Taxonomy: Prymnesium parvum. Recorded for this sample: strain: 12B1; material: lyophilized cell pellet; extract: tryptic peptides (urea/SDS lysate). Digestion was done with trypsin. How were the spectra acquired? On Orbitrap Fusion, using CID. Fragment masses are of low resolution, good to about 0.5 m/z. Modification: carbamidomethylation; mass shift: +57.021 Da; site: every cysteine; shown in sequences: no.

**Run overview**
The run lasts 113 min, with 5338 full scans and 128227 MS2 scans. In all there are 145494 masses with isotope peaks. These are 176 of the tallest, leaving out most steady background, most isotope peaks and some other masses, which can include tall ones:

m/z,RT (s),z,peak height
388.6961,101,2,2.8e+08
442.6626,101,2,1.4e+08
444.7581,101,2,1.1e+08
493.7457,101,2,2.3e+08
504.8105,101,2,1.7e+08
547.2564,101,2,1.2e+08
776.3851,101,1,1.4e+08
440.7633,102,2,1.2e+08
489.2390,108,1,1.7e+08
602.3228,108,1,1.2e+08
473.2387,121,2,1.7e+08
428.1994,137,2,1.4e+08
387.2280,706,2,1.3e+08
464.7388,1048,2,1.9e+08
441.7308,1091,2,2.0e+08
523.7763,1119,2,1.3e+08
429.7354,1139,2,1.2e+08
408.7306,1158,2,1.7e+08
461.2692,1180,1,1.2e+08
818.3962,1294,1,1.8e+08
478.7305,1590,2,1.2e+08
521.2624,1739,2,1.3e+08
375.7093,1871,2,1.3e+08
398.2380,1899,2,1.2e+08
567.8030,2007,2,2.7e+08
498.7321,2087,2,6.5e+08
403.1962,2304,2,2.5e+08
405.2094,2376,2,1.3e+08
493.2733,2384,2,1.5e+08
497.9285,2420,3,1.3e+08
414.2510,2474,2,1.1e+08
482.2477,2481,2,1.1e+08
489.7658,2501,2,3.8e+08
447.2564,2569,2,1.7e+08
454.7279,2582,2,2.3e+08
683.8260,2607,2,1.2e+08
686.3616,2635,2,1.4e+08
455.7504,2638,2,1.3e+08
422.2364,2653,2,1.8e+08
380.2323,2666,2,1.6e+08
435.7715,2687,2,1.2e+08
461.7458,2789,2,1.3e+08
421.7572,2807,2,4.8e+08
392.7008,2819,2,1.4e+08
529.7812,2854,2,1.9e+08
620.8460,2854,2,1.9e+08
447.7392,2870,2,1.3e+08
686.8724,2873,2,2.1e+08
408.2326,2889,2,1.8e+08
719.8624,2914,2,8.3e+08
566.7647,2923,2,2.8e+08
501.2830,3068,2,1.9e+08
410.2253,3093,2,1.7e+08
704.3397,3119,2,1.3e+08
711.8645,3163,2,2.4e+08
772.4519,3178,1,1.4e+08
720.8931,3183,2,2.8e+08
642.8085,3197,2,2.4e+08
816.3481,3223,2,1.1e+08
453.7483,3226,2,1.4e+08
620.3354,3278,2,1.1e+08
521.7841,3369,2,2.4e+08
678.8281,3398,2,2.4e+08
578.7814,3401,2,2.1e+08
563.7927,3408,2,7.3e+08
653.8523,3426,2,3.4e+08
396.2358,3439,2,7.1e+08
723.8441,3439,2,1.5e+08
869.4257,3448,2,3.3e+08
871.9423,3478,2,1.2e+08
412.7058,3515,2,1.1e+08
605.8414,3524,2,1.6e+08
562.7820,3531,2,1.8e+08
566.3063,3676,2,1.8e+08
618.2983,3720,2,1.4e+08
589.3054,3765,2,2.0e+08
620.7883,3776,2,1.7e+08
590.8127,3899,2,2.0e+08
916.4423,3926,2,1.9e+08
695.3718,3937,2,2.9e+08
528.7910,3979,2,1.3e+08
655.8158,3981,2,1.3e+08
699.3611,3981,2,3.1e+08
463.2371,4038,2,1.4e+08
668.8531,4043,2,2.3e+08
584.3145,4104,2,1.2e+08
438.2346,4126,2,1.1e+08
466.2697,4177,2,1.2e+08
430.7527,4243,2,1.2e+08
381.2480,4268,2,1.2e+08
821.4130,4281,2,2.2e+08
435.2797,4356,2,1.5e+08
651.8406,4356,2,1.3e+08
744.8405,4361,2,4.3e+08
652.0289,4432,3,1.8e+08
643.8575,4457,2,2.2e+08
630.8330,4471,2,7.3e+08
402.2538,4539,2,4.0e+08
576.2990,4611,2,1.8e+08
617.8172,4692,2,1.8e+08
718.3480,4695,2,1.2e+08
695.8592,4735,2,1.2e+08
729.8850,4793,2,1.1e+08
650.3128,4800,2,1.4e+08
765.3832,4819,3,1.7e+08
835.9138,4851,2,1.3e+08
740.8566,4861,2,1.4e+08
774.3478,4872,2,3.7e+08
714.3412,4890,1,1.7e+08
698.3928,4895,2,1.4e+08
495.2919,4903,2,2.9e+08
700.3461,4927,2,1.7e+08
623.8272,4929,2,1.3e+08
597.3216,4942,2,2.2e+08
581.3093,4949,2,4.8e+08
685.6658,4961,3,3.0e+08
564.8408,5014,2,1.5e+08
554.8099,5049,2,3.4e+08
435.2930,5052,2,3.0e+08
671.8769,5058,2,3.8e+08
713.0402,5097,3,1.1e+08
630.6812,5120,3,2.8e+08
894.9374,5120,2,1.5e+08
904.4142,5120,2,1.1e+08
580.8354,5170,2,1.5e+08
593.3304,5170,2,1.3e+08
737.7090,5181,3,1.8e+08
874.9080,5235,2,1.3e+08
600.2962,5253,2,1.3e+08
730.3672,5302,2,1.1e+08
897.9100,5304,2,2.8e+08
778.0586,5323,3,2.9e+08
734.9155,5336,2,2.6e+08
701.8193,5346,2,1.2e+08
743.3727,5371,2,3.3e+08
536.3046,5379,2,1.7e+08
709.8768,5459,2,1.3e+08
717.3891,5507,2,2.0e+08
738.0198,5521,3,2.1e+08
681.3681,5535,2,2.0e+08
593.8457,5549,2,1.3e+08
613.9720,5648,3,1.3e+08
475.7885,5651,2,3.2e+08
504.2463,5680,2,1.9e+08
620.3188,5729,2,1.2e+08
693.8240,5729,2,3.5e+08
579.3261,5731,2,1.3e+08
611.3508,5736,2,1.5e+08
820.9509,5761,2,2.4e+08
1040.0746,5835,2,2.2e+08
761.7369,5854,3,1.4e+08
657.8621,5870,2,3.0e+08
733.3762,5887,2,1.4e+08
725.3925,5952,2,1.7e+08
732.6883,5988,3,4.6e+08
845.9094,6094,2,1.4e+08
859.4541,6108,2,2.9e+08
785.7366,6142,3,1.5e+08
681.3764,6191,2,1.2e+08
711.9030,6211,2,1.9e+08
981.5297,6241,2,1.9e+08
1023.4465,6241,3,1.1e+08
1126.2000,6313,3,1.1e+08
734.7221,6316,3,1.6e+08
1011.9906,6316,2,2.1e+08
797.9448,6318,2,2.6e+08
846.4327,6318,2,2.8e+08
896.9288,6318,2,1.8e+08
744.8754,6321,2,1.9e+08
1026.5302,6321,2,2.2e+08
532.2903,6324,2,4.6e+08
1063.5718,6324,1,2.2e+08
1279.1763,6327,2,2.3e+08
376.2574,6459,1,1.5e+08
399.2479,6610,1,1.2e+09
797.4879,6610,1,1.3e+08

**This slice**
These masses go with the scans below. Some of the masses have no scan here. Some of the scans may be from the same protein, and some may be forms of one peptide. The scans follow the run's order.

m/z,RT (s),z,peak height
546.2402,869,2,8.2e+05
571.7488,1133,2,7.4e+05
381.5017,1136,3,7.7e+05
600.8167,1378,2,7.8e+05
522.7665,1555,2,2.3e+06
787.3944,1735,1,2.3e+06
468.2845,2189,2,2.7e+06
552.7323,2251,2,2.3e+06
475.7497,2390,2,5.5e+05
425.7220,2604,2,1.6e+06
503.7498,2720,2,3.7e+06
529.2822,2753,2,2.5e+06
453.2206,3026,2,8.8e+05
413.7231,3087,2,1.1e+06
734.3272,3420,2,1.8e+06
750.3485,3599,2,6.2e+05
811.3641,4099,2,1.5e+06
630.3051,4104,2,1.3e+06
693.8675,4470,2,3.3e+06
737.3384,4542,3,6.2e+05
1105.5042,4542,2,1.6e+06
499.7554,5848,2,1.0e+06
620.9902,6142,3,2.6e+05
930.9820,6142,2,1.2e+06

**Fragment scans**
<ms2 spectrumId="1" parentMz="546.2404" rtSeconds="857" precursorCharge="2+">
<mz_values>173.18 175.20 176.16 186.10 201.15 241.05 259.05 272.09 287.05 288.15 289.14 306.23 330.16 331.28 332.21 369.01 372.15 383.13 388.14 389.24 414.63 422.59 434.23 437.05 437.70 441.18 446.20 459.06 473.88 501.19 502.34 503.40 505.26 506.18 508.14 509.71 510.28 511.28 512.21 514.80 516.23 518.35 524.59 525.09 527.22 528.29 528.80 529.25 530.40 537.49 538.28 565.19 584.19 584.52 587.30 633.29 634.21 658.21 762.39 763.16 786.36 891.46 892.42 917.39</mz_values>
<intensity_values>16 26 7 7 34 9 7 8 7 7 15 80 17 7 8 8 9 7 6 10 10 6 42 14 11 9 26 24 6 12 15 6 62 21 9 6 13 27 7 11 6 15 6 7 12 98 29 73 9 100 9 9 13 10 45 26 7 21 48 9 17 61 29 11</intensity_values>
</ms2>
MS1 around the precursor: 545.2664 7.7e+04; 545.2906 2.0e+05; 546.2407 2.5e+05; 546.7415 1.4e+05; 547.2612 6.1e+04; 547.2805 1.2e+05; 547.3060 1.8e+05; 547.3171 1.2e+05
Peaks accounted for: 175.20 (y1 +R), 306.23 (y2 +M), 434.23 (y3 +Q), 505.26 (y4 +A), 633.29 (y5 +Q), 762.39 (y6 +E), 891.46 (y7 +E), 446.20 (y7++), 201.15 (b2 +AE), 330.16 (b3 +E), 459.06 (b4 +E), 587.30 (b5 +Q), 658.21 (b6 +A), 786.36 (b7 +Q), 917.39 (b8 +M), 289.14 (y2-NH3), 441.18 (b4-H2O), 173.18 (a2), 537.49 (parent-H2O++), 506.18 (y4 isotope), 634.21 (y5 isotope), 892.42 (y7 isotope)
Sequences that fit: {"AEEEQAQMR": 0.99}

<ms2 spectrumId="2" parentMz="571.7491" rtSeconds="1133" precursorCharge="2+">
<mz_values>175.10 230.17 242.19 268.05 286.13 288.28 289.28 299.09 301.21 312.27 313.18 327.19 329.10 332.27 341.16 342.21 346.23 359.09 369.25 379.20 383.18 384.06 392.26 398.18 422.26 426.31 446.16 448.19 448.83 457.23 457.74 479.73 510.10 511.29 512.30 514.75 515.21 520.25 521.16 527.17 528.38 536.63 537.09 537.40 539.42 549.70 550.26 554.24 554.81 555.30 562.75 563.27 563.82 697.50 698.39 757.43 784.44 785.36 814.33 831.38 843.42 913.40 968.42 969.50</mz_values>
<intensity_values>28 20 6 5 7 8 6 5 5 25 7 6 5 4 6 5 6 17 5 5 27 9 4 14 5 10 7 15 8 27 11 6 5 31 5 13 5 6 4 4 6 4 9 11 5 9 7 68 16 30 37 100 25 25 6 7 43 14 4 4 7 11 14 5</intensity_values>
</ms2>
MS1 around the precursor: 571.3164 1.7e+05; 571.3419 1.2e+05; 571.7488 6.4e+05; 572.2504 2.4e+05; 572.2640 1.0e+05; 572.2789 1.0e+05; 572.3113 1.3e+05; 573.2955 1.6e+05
Peaks accounted for: 175.10 (y1 +R), 312.27 (y2 +H), 383.18 (y3 +A), 511.29 (y4 +Q), 697.50 (y5 +W), 784.44 (y6 +S), 913.40 (y7 +E), 457.23 (y7++), 514.75 (y8++ +D), 230.17 (b2 +ND), 359.09 (b3 +E), 446.16 (b4 +S), 831.38 (b7 +WQA), 968.42 (b8 +H), 341.16 (b3-H2O), 814.33 (b7-NH3), 562.75 (parent-H2O++), 384.06 (y3 isotope), 512.30 (y4 isotope), 698.39 (y5 isotope), 785.36 (y6 isotope), 969.50 (b8 isotope)
Sequences that fit: {"NDESWQAHR": 0.99}

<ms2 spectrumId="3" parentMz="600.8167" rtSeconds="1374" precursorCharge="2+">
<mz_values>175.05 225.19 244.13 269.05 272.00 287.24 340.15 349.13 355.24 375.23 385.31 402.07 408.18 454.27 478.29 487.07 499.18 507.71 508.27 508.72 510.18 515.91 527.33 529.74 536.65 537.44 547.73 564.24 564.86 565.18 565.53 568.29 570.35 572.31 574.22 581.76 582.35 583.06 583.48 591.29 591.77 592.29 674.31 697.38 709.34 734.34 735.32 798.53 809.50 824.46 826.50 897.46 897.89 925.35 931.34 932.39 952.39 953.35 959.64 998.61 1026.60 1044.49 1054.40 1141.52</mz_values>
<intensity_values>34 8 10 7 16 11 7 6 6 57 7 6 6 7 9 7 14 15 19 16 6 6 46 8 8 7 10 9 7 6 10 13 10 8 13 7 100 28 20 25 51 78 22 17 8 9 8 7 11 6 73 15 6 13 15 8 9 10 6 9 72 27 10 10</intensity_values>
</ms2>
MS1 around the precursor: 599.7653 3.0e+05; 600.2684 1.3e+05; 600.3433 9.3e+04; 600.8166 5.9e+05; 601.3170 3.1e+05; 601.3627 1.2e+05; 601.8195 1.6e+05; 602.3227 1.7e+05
Peaks accounted for: 175.05 (y1 +R), 375.23 (y3 +AE), 674.31 (y6 +AVE), 931.34 (y8 +QE), 1044.49 (y9 +I), 527.33 (b4), 697.38 (b6 +AV), 826.50 (b7 +E), 897.46 (b8 +A), 1026.60 (b9 +E), 510.18 (b4-NH3), 499.18 (a4), 570.35 (a5), 592.29 (parent-H2O++), 932.39 (y8 isotope)
Sequences that fit: {"RIQEAVEAER": 0.99}

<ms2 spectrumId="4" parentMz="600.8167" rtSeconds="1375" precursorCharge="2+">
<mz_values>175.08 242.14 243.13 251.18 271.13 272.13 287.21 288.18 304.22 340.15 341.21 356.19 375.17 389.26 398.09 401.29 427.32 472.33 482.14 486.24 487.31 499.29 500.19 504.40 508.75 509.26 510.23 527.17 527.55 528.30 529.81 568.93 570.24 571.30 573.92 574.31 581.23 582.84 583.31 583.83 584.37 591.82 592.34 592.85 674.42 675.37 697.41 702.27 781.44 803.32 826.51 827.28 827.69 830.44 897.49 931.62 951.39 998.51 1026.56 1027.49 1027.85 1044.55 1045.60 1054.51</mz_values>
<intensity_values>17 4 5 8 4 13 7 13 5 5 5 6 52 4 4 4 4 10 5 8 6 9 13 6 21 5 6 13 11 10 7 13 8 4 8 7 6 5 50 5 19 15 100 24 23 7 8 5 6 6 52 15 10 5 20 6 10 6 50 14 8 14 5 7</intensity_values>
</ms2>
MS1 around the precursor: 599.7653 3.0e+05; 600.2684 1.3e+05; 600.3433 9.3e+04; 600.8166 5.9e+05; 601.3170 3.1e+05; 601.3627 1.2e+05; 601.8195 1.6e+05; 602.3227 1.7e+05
Same precursor as scan 3 and at about the same time. Recurring here: scan 3's b6, b7, b8, b9, y1, y3, y6 and y9.
Peaks accounted for: 175.08 (y1 +R), 304.22 (y2 +E), 375.17 (y3 +A), 504.40 (y4 +E), 674.42 (y6 +AV), 803.32 (y7 +E), 1044.55 (y9 +IQ), 527.17 (b4), 697.41 (b6 +AV), 826.51 (b7 +E), 897.49 (b8 +A), 1026.56 (b9 +E), 287.21 (y2-NH3), 486.24 (y4-H2O), 509.26 (b4-H2O), 510.23 (b4-NH3), 581.23 (b5-NH3), 242.14 (a2), 499.29 (a4), 998.51 (a9), 591.82 (parent-H2O++), 675.37 (y6 isotope), 1045.60 (y9 isotope)
Sequences that fit: {"RIQEAVEAER": 0.99}

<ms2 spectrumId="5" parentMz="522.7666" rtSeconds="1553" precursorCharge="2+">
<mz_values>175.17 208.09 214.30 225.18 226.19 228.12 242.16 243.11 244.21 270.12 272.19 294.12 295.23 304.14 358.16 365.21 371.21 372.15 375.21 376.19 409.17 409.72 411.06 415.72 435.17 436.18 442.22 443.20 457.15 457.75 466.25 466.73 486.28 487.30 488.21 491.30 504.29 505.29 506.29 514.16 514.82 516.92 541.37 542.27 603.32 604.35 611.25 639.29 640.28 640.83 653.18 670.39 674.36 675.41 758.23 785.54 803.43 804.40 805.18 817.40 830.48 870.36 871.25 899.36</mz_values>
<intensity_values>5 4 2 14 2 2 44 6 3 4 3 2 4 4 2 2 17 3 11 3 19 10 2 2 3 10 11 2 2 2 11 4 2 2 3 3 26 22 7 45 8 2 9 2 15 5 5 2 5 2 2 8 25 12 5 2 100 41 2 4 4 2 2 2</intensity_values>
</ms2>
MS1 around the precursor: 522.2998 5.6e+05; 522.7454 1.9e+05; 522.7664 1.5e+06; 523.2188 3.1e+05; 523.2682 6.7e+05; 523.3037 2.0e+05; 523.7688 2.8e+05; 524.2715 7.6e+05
Compared with scan 3, this peptide measures about 156.10 Da lighter. Recurring here: scan 3's y1, y3 and y6. Moved by the same mass: scan 3's b4 to 371.21 (b3 here), b6 to 541.37 (b5 here), b7 to 670.39 (b6 here).
Peaks accounted for: 175.17 (y1 +R), 304.14 (y2 +E), 375.21 (y3 +A), 504.29 (y4 +E), 603.32 (y5 +V), 674.36 (y6 +A), 803.43 (y7 +E), 466.25 (y8++ +Q), 242.16 (b2 +IQ), 371.21 (b3 +E), 442.22 (b4 +A), 541.37 (b5 +V), 670.39 (b6 +E), 225.18 (b2-NH3), 514.16 (parent-H2O++), 372.15 (b3 isotope), 376.19 (y3 isotope), 443.20 (b4 isotope), 542.27 (b5 isotope), 604.35 (y5 isotope), 675.41 (y6 isotope), 804.40 (y7 isotope)
Sequences that fit: {"IQEAVEAER": 0.99}

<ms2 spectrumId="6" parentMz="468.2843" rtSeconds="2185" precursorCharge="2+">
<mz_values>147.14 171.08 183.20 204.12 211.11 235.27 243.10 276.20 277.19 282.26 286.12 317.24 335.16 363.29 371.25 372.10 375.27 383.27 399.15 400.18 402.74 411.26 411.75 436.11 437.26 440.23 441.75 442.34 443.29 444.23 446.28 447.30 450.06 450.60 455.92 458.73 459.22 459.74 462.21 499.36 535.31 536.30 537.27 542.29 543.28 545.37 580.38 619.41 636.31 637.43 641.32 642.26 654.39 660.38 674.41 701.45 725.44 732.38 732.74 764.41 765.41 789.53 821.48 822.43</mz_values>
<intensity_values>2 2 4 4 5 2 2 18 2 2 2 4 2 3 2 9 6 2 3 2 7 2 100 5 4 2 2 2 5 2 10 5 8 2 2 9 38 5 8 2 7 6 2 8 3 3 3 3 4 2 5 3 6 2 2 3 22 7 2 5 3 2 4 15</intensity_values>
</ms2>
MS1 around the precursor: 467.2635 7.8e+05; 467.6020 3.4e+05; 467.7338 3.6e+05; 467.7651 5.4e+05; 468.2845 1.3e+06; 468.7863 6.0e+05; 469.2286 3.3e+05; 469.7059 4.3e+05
Peaks accounted for: 204.12 (y2 +GK), 317.24 (y3 +L), 654.39 (y6 +SHL), 725.44 (y7 +A), 822.43 (y8 +P), 411.75 (y8++), 211.11 (b2 +IP), 619.41 (b6), 732.38 (b7 +L), 636.31 (y6-H2O), 183.20 (a2), 459.22 (parent-H2O++)
Sequences that fit: {"IPASHLLGK": 0.99}

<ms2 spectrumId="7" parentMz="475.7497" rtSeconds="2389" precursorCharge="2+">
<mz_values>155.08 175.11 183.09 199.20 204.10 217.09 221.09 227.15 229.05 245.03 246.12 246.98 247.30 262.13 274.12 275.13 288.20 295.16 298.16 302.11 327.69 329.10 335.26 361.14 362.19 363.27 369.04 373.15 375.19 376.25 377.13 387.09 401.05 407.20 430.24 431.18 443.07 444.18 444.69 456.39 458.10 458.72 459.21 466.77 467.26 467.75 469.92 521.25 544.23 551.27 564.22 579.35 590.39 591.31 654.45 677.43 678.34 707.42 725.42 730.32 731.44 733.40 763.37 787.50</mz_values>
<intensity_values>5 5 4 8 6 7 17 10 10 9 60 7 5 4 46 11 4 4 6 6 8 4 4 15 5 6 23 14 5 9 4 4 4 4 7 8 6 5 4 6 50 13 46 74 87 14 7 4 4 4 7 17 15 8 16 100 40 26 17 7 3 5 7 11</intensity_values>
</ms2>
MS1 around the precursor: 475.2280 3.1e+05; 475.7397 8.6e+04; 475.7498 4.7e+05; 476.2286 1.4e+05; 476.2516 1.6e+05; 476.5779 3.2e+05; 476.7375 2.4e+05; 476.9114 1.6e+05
Peaks accounted for: 204.10 (y2 +GK), 376.25 (y4 +TA), 590.39 (y6 +LT), 677.43 (y7 +S), 274.12 (b2 +CL), 361.14 (b3 +S), 246.12 (a2), 466.77 (parent-H2O++), 362.19 (b3 isotope), 678.34 (y7 isotope)
Sequences that fit: {"CLSLTTAGK": 0.40, "anything else": 0.60}

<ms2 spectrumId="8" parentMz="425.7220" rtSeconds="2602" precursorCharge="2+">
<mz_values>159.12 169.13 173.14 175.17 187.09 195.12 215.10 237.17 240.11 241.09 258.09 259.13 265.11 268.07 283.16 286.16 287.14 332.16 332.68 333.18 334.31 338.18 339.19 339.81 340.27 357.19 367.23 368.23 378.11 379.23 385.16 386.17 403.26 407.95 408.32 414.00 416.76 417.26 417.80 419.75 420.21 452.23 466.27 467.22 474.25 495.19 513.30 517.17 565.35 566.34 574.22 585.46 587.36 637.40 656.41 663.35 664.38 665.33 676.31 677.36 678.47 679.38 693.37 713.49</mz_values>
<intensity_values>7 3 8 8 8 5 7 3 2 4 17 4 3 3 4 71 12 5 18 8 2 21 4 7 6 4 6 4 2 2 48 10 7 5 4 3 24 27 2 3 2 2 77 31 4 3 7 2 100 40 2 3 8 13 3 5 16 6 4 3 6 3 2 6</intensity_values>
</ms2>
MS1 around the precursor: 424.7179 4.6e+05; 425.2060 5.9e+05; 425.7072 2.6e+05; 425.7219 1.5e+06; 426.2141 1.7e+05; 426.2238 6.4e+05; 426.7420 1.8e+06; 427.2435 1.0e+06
Peaks accounted for: 175.17 (y1 +R), 338.18 (y2 +Y), 466.27 (y3 +Q), 565.35 (y4 +V), 678.47 (y5 +L), 173.14 (b2 +DG), 286.16 (b3 +L), 385.16 (b4 +V), 513.30 (b5 +Q), 676.31 (b6 +Y), 268.07 (b3-H2O), 367.23 (b4-H2O), 495.19 (b5-H2O), 258.09 (a3), 416.76 (parent-H2O++), 386.17 (b4 isotope), 467.22 (y3 isotope), 566.34 (y4 isotope), 679.38 (y5 isotope)
Sequences that fit: {"DGLVQYR": 0.99}

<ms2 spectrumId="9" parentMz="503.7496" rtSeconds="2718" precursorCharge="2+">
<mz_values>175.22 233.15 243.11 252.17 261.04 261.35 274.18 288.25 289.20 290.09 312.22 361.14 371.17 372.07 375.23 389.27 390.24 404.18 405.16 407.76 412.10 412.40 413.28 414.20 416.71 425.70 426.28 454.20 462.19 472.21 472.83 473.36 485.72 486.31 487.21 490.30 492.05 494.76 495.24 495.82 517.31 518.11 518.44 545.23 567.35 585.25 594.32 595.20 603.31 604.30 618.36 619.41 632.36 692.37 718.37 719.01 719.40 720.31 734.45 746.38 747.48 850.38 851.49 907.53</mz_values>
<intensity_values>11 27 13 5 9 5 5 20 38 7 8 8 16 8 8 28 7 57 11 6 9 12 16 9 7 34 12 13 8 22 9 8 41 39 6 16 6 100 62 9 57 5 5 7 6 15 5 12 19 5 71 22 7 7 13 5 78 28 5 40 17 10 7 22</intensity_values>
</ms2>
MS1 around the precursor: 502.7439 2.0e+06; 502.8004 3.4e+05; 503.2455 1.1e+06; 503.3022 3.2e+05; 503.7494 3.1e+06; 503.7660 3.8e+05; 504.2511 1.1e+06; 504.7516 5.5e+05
Peaks accounted for: 175.22 (y1 +R), 289.20 (y3 +GG), 404.18 (y4 +D), 517.31 (y5 +L), 618.36 (y6 +T), 719.40 (y7 +T), 850.38 (y8 +M), 425.70 (y8++), 907.53 (y9 +G), 454.20 (y9++), 288.25 (b3 +VGM), 389.27 (b4 +T), 490.30 (b5 +T), 603.31 (b6 +L), 718.37 (b7 +D), 371.17 (b4-H2O), 472.21 (b5-H2O), 585.25 (b6-H2O), 361.14 (a4), 494.76 (parent-H2O++), 390.24 (b4 isotope), 405.16 (y4 isotope), 604.30 (b6 isotope), 619.41 (y6 isotope), 720.31 (y7 isotope), 851.49 (y8 isotope)
Sequences that fit: {"VGMTTLDGGR": 0.99}

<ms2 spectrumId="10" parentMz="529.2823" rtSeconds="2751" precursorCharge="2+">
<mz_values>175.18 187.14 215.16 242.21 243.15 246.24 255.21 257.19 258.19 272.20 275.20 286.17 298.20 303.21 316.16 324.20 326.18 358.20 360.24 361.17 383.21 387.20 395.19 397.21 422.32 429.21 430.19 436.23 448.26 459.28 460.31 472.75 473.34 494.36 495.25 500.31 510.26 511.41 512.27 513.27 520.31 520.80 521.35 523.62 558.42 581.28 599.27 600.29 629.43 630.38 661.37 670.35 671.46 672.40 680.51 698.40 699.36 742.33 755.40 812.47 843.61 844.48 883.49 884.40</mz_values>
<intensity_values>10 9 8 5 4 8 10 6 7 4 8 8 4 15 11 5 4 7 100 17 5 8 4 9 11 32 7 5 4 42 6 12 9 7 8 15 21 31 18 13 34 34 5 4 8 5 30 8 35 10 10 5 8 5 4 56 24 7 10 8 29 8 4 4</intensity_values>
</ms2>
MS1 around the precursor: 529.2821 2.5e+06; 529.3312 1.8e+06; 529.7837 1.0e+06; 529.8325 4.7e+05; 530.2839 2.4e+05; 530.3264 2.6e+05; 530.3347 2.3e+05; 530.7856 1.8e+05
Peaks accounted for: 175.18 (y1 +R), 303.21 (y2 +Q), 360.24 (y3 +G), 459.28 (y4 +V), 629.43 (y6 +VA), 187.14 (b2 +AD), 316.16 (b3 +E), 429.21 (b4 +L), 599.27 (b6 +VA), 698.40 (b7 +V), 755.40 (b8 +G), 883.49 (b9 +Q), 286.17 (y2-NH3), 298.20 (b3-H2O), 510.26 (b5-H2O), 581.28 (b6-H2O), 500.31 (a5), 520.31 (parent-H2O++), 361.17 (y3 isotope), 430.19 (b4 isotope), 460.31 (y4 isotope), 600.29 (b6 isotope), 630.38 (y6 isotope), 699.36 (b7 isotope)
Sequences that fit: {"ADELVAVGQR": 0.99}

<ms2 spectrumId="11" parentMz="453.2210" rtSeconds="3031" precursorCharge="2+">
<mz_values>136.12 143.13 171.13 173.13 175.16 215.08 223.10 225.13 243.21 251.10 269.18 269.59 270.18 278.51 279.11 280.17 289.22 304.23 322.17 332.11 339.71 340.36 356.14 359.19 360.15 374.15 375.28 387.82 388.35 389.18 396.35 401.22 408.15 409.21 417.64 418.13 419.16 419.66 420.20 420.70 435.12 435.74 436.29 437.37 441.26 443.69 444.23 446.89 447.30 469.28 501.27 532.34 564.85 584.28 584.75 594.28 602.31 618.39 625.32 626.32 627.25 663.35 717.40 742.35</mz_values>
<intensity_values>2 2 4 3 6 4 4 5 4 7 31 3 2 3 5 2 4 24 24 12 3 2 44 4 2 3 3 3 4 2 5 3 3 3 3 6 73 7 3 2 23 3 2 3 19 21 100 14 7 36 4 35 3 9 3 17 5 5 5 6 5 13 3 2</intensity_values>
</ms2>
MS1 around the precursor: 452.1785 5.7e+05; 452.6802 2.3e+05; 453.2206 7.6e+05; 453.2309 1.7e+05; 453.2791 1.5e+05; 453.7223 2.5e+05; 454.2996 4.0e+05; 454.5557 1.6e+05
Peaks accounted for: 175.16 (y1 +R), 304.23 (y2 +E), 419.16 (y3 +D), 532.34 (y4 +L), 663.35 (y5 +M), 332.11 (y5++), 243.21 (b2 +EL), 374.15 (b3 +M), 602.31 (b5 +LD), 401.22 (y3-H2O), 225.13 (b2-H2O), 356.14 (b3-H2O), 469.28 (b4-H2O), 584.28 (b5-H2O), 215.08 (a2), 444.23 (parent-H2O++)
Sequences that fit: {"ELMLDER": 0.95}

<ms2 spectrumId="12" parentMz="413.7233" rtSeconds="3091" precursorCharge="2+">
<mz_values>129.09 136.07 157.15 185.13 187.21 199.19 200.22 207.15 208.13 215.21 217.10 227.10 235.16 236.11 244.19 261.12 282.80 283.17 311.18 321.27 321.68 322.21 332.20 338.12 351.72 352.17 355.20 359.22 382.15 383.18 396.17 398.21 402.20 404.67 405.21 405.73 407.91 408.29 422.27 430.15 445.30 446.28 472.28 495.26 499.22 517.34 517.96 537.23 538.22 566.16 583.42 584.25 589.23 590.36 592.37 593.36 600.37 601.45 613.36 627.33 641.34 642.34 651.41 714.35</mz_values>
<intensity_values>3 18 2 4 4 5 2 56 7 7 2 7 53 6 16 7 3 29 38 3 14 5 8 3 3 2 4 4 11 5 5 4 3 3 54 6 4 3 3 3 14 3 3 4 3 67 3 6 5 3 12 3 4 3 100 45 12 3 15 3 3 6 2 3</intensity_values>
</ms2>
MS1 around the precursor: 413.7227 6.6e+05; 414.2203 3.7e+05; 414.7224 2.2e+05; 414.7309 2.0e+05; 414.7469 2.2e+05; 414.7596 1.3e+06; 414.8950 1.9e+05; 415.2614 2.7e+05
Peaks accounted for: 261.12 (y3 +GGK), 332.20 (y4 +A), 445.30 (y5 +L), 592.37 (y6 +F), 235.16 (b2 +AY), 382.15 (b3 +F), 495.26 (b4 +L), 129.09 (y1-H2O), 244.19 (y3-NH3), 217.10 (b2-H2O), 207.15 (a2), 405.21 (parent-H2O++), 136.07 (immonium Y), 446.28 (y5 isotope), 593.36 (y6 isotope)
Sequences that fit: {"AYFLAGGK": 0.40, "anything else": 0.60}

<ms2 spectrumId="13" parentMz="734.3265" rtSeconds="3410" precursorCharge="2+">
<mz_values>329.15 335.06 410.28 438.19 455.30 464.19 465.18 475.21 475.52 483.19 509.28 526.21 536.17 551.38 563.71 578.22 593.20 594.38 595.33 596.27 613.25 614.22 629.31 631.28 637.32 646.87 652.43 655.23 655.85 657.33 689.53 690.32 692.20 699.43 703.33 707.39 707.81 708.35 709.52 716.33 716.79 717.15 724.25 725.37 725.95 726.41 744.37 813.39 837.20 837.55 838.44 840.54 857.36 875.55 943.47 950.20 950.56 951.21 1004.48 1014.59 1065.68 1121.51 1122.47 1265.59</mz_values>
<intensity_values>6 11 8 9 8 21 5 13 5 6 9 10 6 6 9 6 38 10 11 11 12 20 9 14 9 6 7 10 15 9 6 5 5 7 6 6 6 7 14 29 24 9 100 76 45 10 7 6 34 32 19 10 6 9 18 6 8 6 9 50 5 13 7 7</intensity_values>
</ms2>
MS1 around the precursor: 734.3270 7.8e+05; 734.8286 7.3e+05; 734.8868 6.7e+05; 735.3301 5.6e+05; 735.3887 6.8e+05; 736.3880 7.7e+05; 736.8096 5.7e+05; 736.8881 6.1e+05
Peaks accounted for: 335.06 (y2 +CR), 464.19 (y3 +E), 593.20 (y4 +E), 724.25 (y5 +M), 837.20 (y6 +I), 950.56 (y7 +L), 1121.51 (y9 +GN), 655.23 (y11++ +ST), 631.28 (b7), 744.37 (b8 +I), 875.55 (b9 +M), 1004.48 (b10 +E), 329.15 (b4-H2O), 613.25 (b7-H2O), 614.22 (b7-NH3), 857.36 (b9-H2O), 716.33 (a8), 1265.59 (a12), 465.18 (y3 isotope), 594.38 (y4 isotope), 1122.47 (y9 isotope)
Sequences that fit: {"ASSTGNLIMEECR": 0.99}

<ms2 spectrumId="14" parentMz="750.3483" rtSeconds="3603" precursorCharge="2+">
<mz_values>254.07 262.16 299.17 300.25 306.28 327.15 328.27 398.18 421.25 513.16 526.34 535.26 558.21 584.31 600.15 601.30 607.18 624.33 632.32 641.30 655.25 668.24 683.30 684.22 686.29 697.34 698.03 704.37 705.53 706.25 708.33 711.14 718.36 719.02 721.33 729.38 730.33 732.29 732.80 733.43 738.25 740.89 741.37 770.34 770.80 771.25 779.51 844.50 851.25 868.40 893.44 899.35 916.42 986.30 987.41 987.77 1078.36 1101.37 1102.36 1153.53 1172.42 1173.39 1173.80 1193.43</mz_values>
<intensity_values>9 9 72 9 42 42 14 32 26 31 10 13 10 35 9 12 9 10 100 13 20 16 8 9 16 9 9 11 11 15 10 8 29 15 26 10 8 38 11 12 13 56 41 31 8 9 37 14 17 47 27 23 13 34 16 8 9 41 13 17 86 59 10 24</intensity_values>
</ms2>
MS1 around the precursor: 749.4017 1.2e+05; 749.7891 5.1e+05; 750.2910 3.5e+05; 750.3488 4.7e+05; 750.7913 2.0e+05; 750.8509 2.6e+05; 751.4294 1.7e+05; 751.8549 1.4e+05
Peaks accounted for: 262.16 (y2 +SR), 535.26 (y5 +TTA), 632.32 (y6 +P), 779.51 (y7 +F), 893.44 (y8 +N), 1153.53 (y10 +M(ox)L), 641.30 (y11++ +Q), 607.18 (b5), 721.33 (b6 +N), 868.40 (b7 +F), 704.37 (b6-NH3), 740.89 (parent-H2O++)
Sequences that fit: {"M(ox)AQM(ox)LNFPTTASR": 0.99}

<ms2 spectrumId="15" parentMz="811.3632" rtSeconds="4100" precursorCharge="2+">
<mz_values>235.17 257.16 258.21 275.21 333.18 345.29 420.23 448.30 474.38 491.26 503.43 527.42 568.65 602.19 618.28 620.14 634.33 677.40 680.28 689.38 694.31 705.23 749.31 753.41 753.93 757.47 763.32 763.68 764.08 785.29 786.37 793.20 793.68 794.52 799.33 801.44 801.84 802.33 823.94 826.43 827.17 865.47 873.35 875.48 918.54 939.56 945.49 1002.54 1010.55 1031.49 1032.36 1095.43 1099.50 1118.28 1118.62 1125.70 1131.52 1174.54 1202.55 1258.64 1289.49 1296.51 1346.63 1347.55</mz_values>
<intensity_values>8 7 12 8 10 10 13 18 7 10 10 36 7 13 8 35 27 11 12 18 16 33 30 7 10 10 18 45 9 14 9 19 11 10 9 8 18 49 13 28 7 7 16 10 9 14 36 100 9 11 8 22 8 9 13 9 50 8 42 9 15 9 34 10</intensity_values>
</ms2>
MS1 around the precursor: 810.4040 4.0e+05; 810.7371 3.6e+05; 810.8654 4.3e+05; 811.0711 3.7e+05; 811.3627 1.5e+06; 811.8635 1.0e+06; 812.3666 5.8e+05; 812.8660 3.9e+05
Peaks accounted for: 333.18 (y3 +TGR), 448.30 (y4 +D), 634.33 (y5 +W), 749.31 (y6 +D), 945.49 (y8 +PV), 1002.54 (y9 +G), 1131.52 (y10 +E), 1202.55 (y11 +A), 694.31 (y13++ +GQ), 235.17 (b2 +YA), 420.23 (b4 +GQ), 491.26 (b5 +A), 620.14 (b6 +E), 677.40 (b7 +G), 873.35 (b9 +PV), 1174.54 (b11 +DW), 1289.49 (b12 +D), 474.38 (b5-NH3), 602.19 (b6-H2O), 802.33 (parent-H2O++)
Sequences that fit: {"YAGQAEGPVDWDTGR": 0.99}

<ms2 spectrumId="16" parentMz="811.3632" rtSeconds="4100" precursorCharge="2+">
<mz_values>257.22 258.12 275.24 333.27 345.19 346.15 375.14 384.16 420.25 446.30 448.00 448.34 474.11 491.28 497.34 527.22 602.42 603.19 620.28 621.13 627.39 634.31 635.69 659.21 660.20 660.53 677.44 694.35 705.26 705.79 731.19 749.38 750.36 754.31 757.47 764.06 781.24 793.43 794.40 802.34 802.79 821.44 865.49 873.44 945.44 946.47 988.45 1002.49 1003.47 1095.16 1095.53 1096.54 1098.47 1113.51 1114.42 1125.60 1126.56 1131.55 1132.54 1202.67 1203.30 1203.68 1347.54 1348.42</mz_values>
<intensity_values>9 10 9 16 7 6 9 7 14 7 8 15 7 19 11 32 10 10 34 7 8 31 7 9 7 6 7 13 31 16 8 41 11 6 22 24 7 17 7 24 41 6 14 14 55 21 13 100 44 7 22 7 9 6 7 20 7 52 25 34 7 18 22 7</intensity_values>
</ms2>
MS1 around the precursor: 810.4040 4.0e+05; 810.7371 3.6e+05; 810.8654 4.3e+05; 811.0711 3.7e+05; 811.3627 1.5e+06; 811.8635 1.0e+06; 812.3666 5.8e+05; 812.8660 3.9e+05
The same precursor as scan 15 and at about the same time. Shared peaks include that scan's y4, y5, y6, y8, y9, y10, y11 and y13++.
Peaks accounted for: 333.27 (y3 +TGR), 448.34 (y4 +D), 634.31 (y5 +W), 749.38 (y6 +D), 945.44 (y8 +PV), 1002.49 (y9 +G), 1131.55 (y10 +E), 1202.67 (y11 +A), 694.35 (y13++ +GQ), 420.25 (b4), 491.28 (b5 +A), 620.28 (b6 +E), 677.44 (b7 +G), 873.44 (b9 +PV), 988.45 (b10 +D), 1113.51 (y10-H2O), 474.11 (b5-NH3), 802.79 (parent-H2O++), 621.13 (b6 isotope), 750.36 (y6 isotope), 946.47 (y8 isotope), 1003.47 (y9 isotope), 1132.54 (y10 isotope)
Sequences that fit: {"YAGQAEGPVDWDTGR": 0.99}

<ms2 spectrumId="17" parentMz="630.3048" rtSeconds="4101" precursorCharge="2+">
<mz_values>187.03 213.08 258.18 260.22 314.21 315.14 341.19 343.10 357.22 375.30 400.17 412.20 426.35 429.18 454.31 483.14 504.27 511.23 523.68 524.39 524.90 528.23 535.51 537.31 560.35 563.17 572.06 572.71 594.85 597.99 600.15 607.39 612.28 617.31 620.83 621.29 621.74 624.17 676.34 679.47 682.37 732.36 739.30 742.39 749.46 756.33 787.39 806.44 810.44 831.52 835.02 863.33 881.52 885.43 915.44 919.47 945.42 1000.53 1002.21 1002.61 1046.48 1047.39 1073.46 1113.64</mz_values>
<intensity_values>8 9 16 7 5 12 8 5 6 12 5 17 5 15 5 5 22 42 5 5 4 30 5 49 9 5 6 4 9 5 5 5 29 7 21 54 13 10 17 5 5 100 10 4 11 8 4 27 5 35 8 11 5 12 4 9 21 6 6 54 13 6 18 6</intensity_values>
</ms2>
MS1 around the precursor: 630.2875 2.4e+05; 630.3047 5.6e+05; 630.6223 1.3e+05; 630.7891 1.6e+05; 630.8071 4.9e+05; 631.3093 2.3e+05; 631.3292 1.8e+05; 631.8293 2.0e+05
Peaks accounted for: 260.22 (y2 +LK), 375.30 (y3 +D), 504.27 (y4 +E), 617.31 (y5 +I), 732.36 (y6 +D), 831.52 (y7 +V), 945.42 (y8 +N), 1002.61 (y9 +G), 1073.46 (y10 +A), 537.31 (y10++), 572.71 (y11++ +A), 187.03 (b2 +DA), 258.18 (b3 +A), 315.14 (b4 +G), 429.18 (b5 +N), 528.23 (b6 +V), 756.33 (b8 +DI), 885.43 (b9 +E), 1000.53 (b10 +D), 1113.64 (b11 +L), 357.22 (y3-H2O), 412.20 (b5-NH3), 511.23 (b6-NH3), 739.30 (b8-NH3), 621.29 (parent-H2O++)
Sequences that fit: {"DAAGNVDIEDLK": 0.99}

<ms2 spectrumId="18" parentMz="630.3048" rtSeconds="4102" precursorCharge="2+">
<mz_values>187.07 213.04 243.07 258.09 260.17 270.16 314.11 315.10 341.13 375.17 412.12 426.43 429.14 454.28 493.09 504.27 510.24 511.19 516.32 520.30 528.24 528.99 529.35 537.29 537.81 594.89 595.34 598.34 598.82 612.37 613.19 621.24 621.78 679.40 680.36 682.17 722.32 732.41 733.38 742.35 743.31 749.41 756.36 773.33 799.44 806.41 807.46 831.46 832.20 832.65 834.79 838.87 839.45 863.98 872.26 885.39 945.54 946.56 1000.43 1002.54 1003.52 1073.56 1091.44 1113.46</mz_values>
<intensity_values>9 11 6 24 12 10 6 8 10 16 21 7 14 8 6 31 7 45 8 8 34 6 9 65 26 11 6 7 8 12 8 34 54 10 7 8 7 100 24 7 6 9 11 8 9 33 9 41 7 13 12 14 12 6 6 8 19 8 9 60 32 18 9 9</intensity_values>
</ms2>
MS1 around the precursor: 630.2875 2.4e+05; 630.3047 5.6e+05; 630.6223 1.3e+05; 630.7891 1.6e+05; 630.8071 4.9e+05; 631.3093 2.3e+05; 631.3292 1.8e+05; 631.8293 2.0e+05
The same precursor as scan 17 and at about the same time. Shared peaks include scan 17's y3, y4, y6, y7, y8, y9, y10 and y10++.
Peaks accounted for: 260.17 (y2 +LK), 375.17 (y3 +D), 504.27 (y4 +E), 732.41 (y6 +DI), 831.46 (y7 +V), 945.54 (y8 +N), 1002.54 (y9 +G), 1073.56 (y10 +A), 537.29 (y10++), 187.07 (b2 +DA), 258.09 (b3 +A), 315.10 (b4 +G), 429.14 (b5 +N), 528.24 (b6 +V), 756.36 (b8 +DI), 885.39 (b9 +E), 1000.43 (b10 +D), 1113.46 (b11 +L), 412.12 (b5-NH3), 510.24 (b6-H2O), 511.19 (b6-NH3), 621.78 (parent-H2O++), 733.38 (y6 isotope), 946.56 (y8 isotope), 1003.52 (y9 isotope)
Sequences that fit: {"DAAGNVDIEDLK": 0.99}

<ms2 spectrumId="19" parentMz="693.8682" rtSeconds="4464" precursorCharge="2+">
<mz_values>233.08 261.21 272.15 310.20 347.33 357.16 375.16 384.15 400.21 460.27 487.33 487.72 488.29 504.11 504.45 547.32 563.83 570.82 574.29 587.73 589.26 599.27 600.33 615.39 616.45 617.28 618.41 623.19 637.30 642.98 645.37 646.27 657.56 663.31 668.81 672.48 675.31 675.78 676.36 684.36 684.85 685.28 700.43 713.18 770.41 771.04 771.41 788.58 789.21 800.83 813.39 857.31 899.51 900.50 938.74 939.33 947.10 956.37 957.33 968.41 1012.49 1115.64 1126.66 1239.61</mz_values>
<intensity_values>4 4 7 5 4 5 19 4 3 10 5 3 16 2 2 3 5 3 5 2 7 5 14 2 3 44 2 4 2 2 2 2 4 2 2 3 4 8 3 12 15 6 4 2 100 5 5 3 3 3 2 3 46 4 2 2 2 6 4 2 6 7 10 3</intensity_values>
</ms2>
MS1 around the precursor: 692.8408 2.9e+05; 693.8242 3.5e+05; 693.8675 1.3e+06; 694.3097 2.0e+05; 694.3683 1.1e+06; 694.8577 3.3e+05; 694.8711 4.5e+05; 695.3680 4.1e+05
Peaks accounted for: 272.15 (y2 +PR), 400.21 (y3 +Q), 487.33 (y4 +S), 574.29 (y5 +S), 770.41 (y7 +PV), 899.51 (y8 +E), 1012.49 (y9 +I), 1126.66 (y10 +N), 563.83 (y10++), 637.30 (y11++ +F), 261.21 (b2 +IF), 375.16 (b3 +N), 488.29 (b4 +I), 617.28 (b5 +E), 813.39 (b7 +PV), 900.50 (b8 +S), 1115.64 (b10 +SQ), 357.16 (b3-H2O), 599.27 (b5-H2O), 600.33 (b5-NH3), 233.08 (a2), 460.27 (a4), 589.26 (a5), 684.85 (parent-H2O++), 618.41 (b5 isotope)
Sequences that fit: {"IFNIEPVSSQPR": 0.99}

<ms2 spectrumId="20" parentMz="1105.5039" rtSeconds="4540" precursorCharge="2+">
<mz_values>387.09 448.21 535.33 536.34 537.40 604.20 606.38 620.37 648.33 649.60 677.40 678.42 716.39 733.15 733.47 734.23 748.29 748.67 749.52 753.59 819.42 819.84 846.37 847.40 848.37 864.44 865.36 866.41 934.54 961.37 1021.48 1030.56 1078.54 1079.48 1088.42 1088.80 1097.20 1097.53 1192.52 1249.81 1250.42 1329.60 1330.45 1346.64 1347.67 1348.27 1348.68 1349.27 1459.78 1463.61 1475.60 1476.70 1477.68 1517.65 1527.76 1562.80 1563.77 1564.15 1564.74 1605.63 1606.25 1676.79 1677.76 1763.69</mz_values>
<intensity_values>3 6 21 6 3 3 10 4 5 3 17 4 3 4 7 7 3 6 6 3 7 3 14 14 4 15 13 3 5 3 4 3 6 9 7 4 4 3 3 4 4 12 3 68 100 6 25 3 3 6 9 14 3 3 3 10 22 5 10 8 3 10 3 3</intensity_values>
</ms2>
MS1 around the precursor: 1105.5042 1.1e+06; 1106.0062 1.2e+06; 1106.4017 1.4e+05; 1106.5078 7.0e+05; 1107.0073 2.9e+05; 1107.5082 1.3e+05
Peaks accounted for: 448.21 (y4), 606.38 (y6 +AS), 677.40 (y7 +A), 748.29 (y8 +A), 819.42 (y9 +A), 934.54 (y10 +D), 1021.48 (y11 +S), 1078.54 (y12 +G), 1192.52 (y13 +N), 1346.64 (y15 +PG), 1475.60 (y16 +E), 1562.80 (y17 +S), 648.33 (b6), 864.44 (b8 +SE), 961.37 (b9 +P), 1329.60 (y15-NH3), 846.37 (b8-H2O), 847.40 (b8-NH3), 620.37 (a6), 535.33 (y5 or b5), 678.42 (y7 isotope), 848.37 (b8-NH3 isotope), 1330.45 (y15-NH3 isotope)
Sequences that fit: {"LGCFGLSEPGNGSDAAAASTTAR": 0.99}

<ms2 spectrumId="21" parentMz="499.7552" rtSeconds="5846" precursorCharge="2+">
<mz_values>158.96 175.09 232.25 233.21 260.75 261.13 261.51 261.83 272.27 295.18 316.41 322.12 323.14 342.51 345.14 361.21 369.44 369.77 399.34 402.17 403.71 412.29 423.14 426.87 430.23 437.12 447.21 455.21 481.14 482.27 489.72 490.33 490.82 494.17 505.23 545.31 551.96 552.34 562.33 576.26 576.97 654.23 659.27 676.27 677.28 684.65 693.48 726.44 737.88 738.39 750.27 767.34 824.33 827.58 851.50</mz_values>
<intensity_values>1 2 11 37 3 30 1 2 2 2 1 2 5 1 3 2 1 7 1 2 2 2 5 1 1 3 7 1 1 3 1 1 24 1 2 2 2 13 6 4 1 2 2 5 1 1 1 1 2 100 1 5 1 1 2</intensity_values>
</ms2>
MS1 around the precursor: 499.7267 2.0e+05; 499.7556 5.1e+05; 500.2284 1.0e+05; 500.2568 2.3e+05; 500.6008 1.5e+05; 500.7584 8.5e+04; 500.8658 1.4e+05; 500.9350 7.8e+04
Peaks accounted for: 322.12 (y2 +FR), 423.14 (y3 +T), 552.34 (y4 +E), 738.39 (y5 +W), 369.77 (y5++), 851.50 (y6 +L), 261.13 (b2 +FL), 447.21 (b3 +W), 576.26 (b4 +E), 659.27 (b5-H2O), 233.21 (a2), 490.82 (parent-H2O++)
Sequences that fit: {"FLWETFR": 0.99}

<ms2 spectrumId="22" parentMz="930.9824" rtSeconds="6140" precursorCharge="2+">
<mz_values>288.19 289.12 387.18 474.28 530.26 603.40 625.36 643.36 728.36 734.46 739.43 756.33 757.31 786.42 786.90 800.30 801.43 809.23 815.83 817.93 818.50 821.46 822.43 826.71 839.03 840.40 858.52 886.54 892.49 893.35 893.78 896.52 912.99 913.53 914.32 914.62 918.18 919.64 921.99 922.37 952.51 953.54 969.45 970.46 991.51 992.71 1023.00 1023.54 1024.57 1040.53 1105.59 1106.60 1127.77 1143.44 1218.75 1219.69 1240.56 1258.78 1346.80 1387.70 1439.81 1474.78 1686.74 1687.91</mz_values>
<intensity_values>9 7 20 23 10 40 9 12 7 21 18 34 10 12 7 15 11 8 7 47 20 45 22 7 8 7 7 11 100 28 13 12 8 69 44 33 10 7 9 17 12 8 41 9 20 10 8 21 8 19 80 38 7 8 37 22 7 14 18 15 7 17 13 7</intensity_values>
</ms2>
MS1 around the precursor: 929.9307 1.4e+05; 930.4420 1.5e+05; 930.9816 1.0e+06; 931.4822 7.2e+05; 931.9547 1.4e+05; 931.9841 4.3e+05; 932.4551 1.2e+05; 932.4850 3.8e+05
Peaks accounted for: 288.19 (y2 +LR), 474.28 (y4 +SV), 603.40 (y5 +E), 734.46 (y6 +M), 821.46 (y7 +S), 892.49 (y8 +A), 991.51 (y9 +V), 1105.59 (y10 +N), 1218.75 (y11 +I), 1346.80 (y12 +Q), 1474.78 (y13 +Q), 817.93 (y14++ +C), 387.18 (b3 +IIC), 643.36 (b5 +QQ), 756.33 (b6 +I), 969.45 (b8 +NV), 1040.53 (b9 +A), 1127.77 (b10 +S), 1258.78 (b11 +M), 1387.70 (b12 +E), 1686.74 (b15 +SVL), 625.36 (b5-H2O), 739.43 (b6-NH3), 952.51 (b8-NH3), 1023.54 (b9-NH3), 1240.56 (b11-H2O), 728.36 (a6), 921.99 (parent-H2O++), 757.31 (b6 isotope), 822.43 (y7 isotope), 893.35 (y8 isotope), 953.54 (b8-NH3 isotope), 970.46 (b8 isotope), 1024.57 (b9-NH3 isotope), 1106.60 (y10 isotope), 1219.69 (y11 isotope), 1687.91 (b15 isotope)
Sequences that fit: {"IICQQINVASMESVLR": 0.99}

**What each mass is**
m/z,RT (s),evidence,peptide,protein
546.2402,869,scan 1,AEEEQAQMR,Eukaryotic translation initiation factor 3 subunit A (A0AB34JZA6)
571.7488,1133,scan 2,NDESWQAHR,Eukaryotic translation initiation factor 3 subunit A (A0AB34JZA6)
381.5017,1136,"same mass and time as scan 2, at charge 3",NDESWQAHR,Eukaryotic translation initiation factor 3 subunit A (A0AB34JZA6)
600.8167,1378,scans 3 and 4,RIQEAVEAER,Eukaryotic translation initiation factor 3 subunit A (A0AB34JZA6)
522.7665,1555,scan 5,IQEAVEAER,Eukaryotic translation initiation factor 3 subunit A (A0AB34JZA6)
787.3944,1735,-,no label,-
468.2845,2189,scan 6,IPASHLLGK,"Short-chain specific acyl-CoA dehydrogenase, mitochondrial (A0AB34IKB8)"
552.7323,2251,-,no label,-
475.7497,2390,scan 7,CLSLTTAGK (only a guess),"Uncharacterized protein (A0AB34IXM1), if the peptide is right"
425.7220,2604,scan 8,DGLVQYR,Eukaryotic translation initiation factor 3 subunit A (A0AB34JZA6)
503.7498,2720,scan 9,VGMTTLDGGR,"Short-chain specific acyl-CoA dehydrogenase, mitochondrial (A0AB34IKB8)"
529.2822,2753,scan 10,ADELVAVGQR,Eukaryotic translation initiation factor 3 subunit A (A0AB34JZA6)
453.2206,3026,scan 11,ELMLDER,Eukaryotic translation initiation factor 3 subunit A (A0AB34JZA6)
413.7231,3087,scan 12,AYFLAGGK (only a guess),"Uncharacterized protein (A0AB34IXM1), if the peptide is right"
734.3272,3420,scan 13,ASSTGNLIMEECR,"Short-chain specific acyl-CoA dehydrogenase, mitochondrial (A0AB34IKB8)"
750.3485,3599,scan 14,M(ox)AQM(ox)LNFPTTASR,Eukaryotic translation initiation factor 3 subunit A (A0AB34JZA6)
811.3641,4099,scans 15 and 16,YAGQAEGPVDWDTGR,Uncharacterized protein (A0AB34IXM1)
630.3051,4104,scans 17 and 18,DAAGNVDIEDLK,Uncharacterized protein (A0AB34IXM1)
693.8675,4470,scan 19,IFNIEPVSSQPR,Uncharacterized protein (A0AB34IXM1)
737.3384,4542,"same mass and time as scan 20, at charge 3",LGCFGLSEPGNGSDAAAASTTAR,"Short-chain specific acyl-CoA dehydrogenase, mitochondrial (A0AB34IKB8)"
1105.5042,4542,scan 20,LGCFGLSEPGNGSDAAAASTTAR,"Short-chain specific acyl-CoA dehydrogenase, mitochondrial (A0AB34IKB8)"
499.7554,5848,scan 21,FLWETFR,Eukaryotic translation initiation factor 3 subunit A (A0AB34JZA6)
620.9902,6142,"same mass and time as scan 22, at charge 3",IICQQINVASMESVLR,Eukaryotic translation initiation factor 3 subunit A (A0AB34JZA6)
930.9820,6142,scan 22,IICQQINVASMESVLR,Eukaryotic translation initiation factor 3 subunit A (A0AB34JZA6)

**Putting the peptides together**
- Scans 1, 2, 3, 4, 5, 8, 10, 11, 14, 21 and 22: 10 peptides of Eukaryotic translation initiation factor 3 subunit A (AB1Y20_015703, A0AB34JZA6). These scans cover residues 14-23, 68-90, 159-165, 360-372, 617-625, 670-676, 817-826 and 907-915 of its 1132 residues.
- Scans 6, 9, 13 and 20: 4 peptides of Short-chain specific acyl-CoA dehydrogenase, mitochondrial (AB1Y20_011626, A0AB34IKB8). These scans cover residues 148-170, 234-255 and 262-271 of its 411 residues.
- Scans 15, 16, 17, 18 and 19: 3 peptides of Uncharacterized protein (AB1Y20_006499, A0AB34IXM1). These scans cover residues 273-284, 744-758 and 860-871 of its 947 residues. Scans 7 and 12 may belong here too.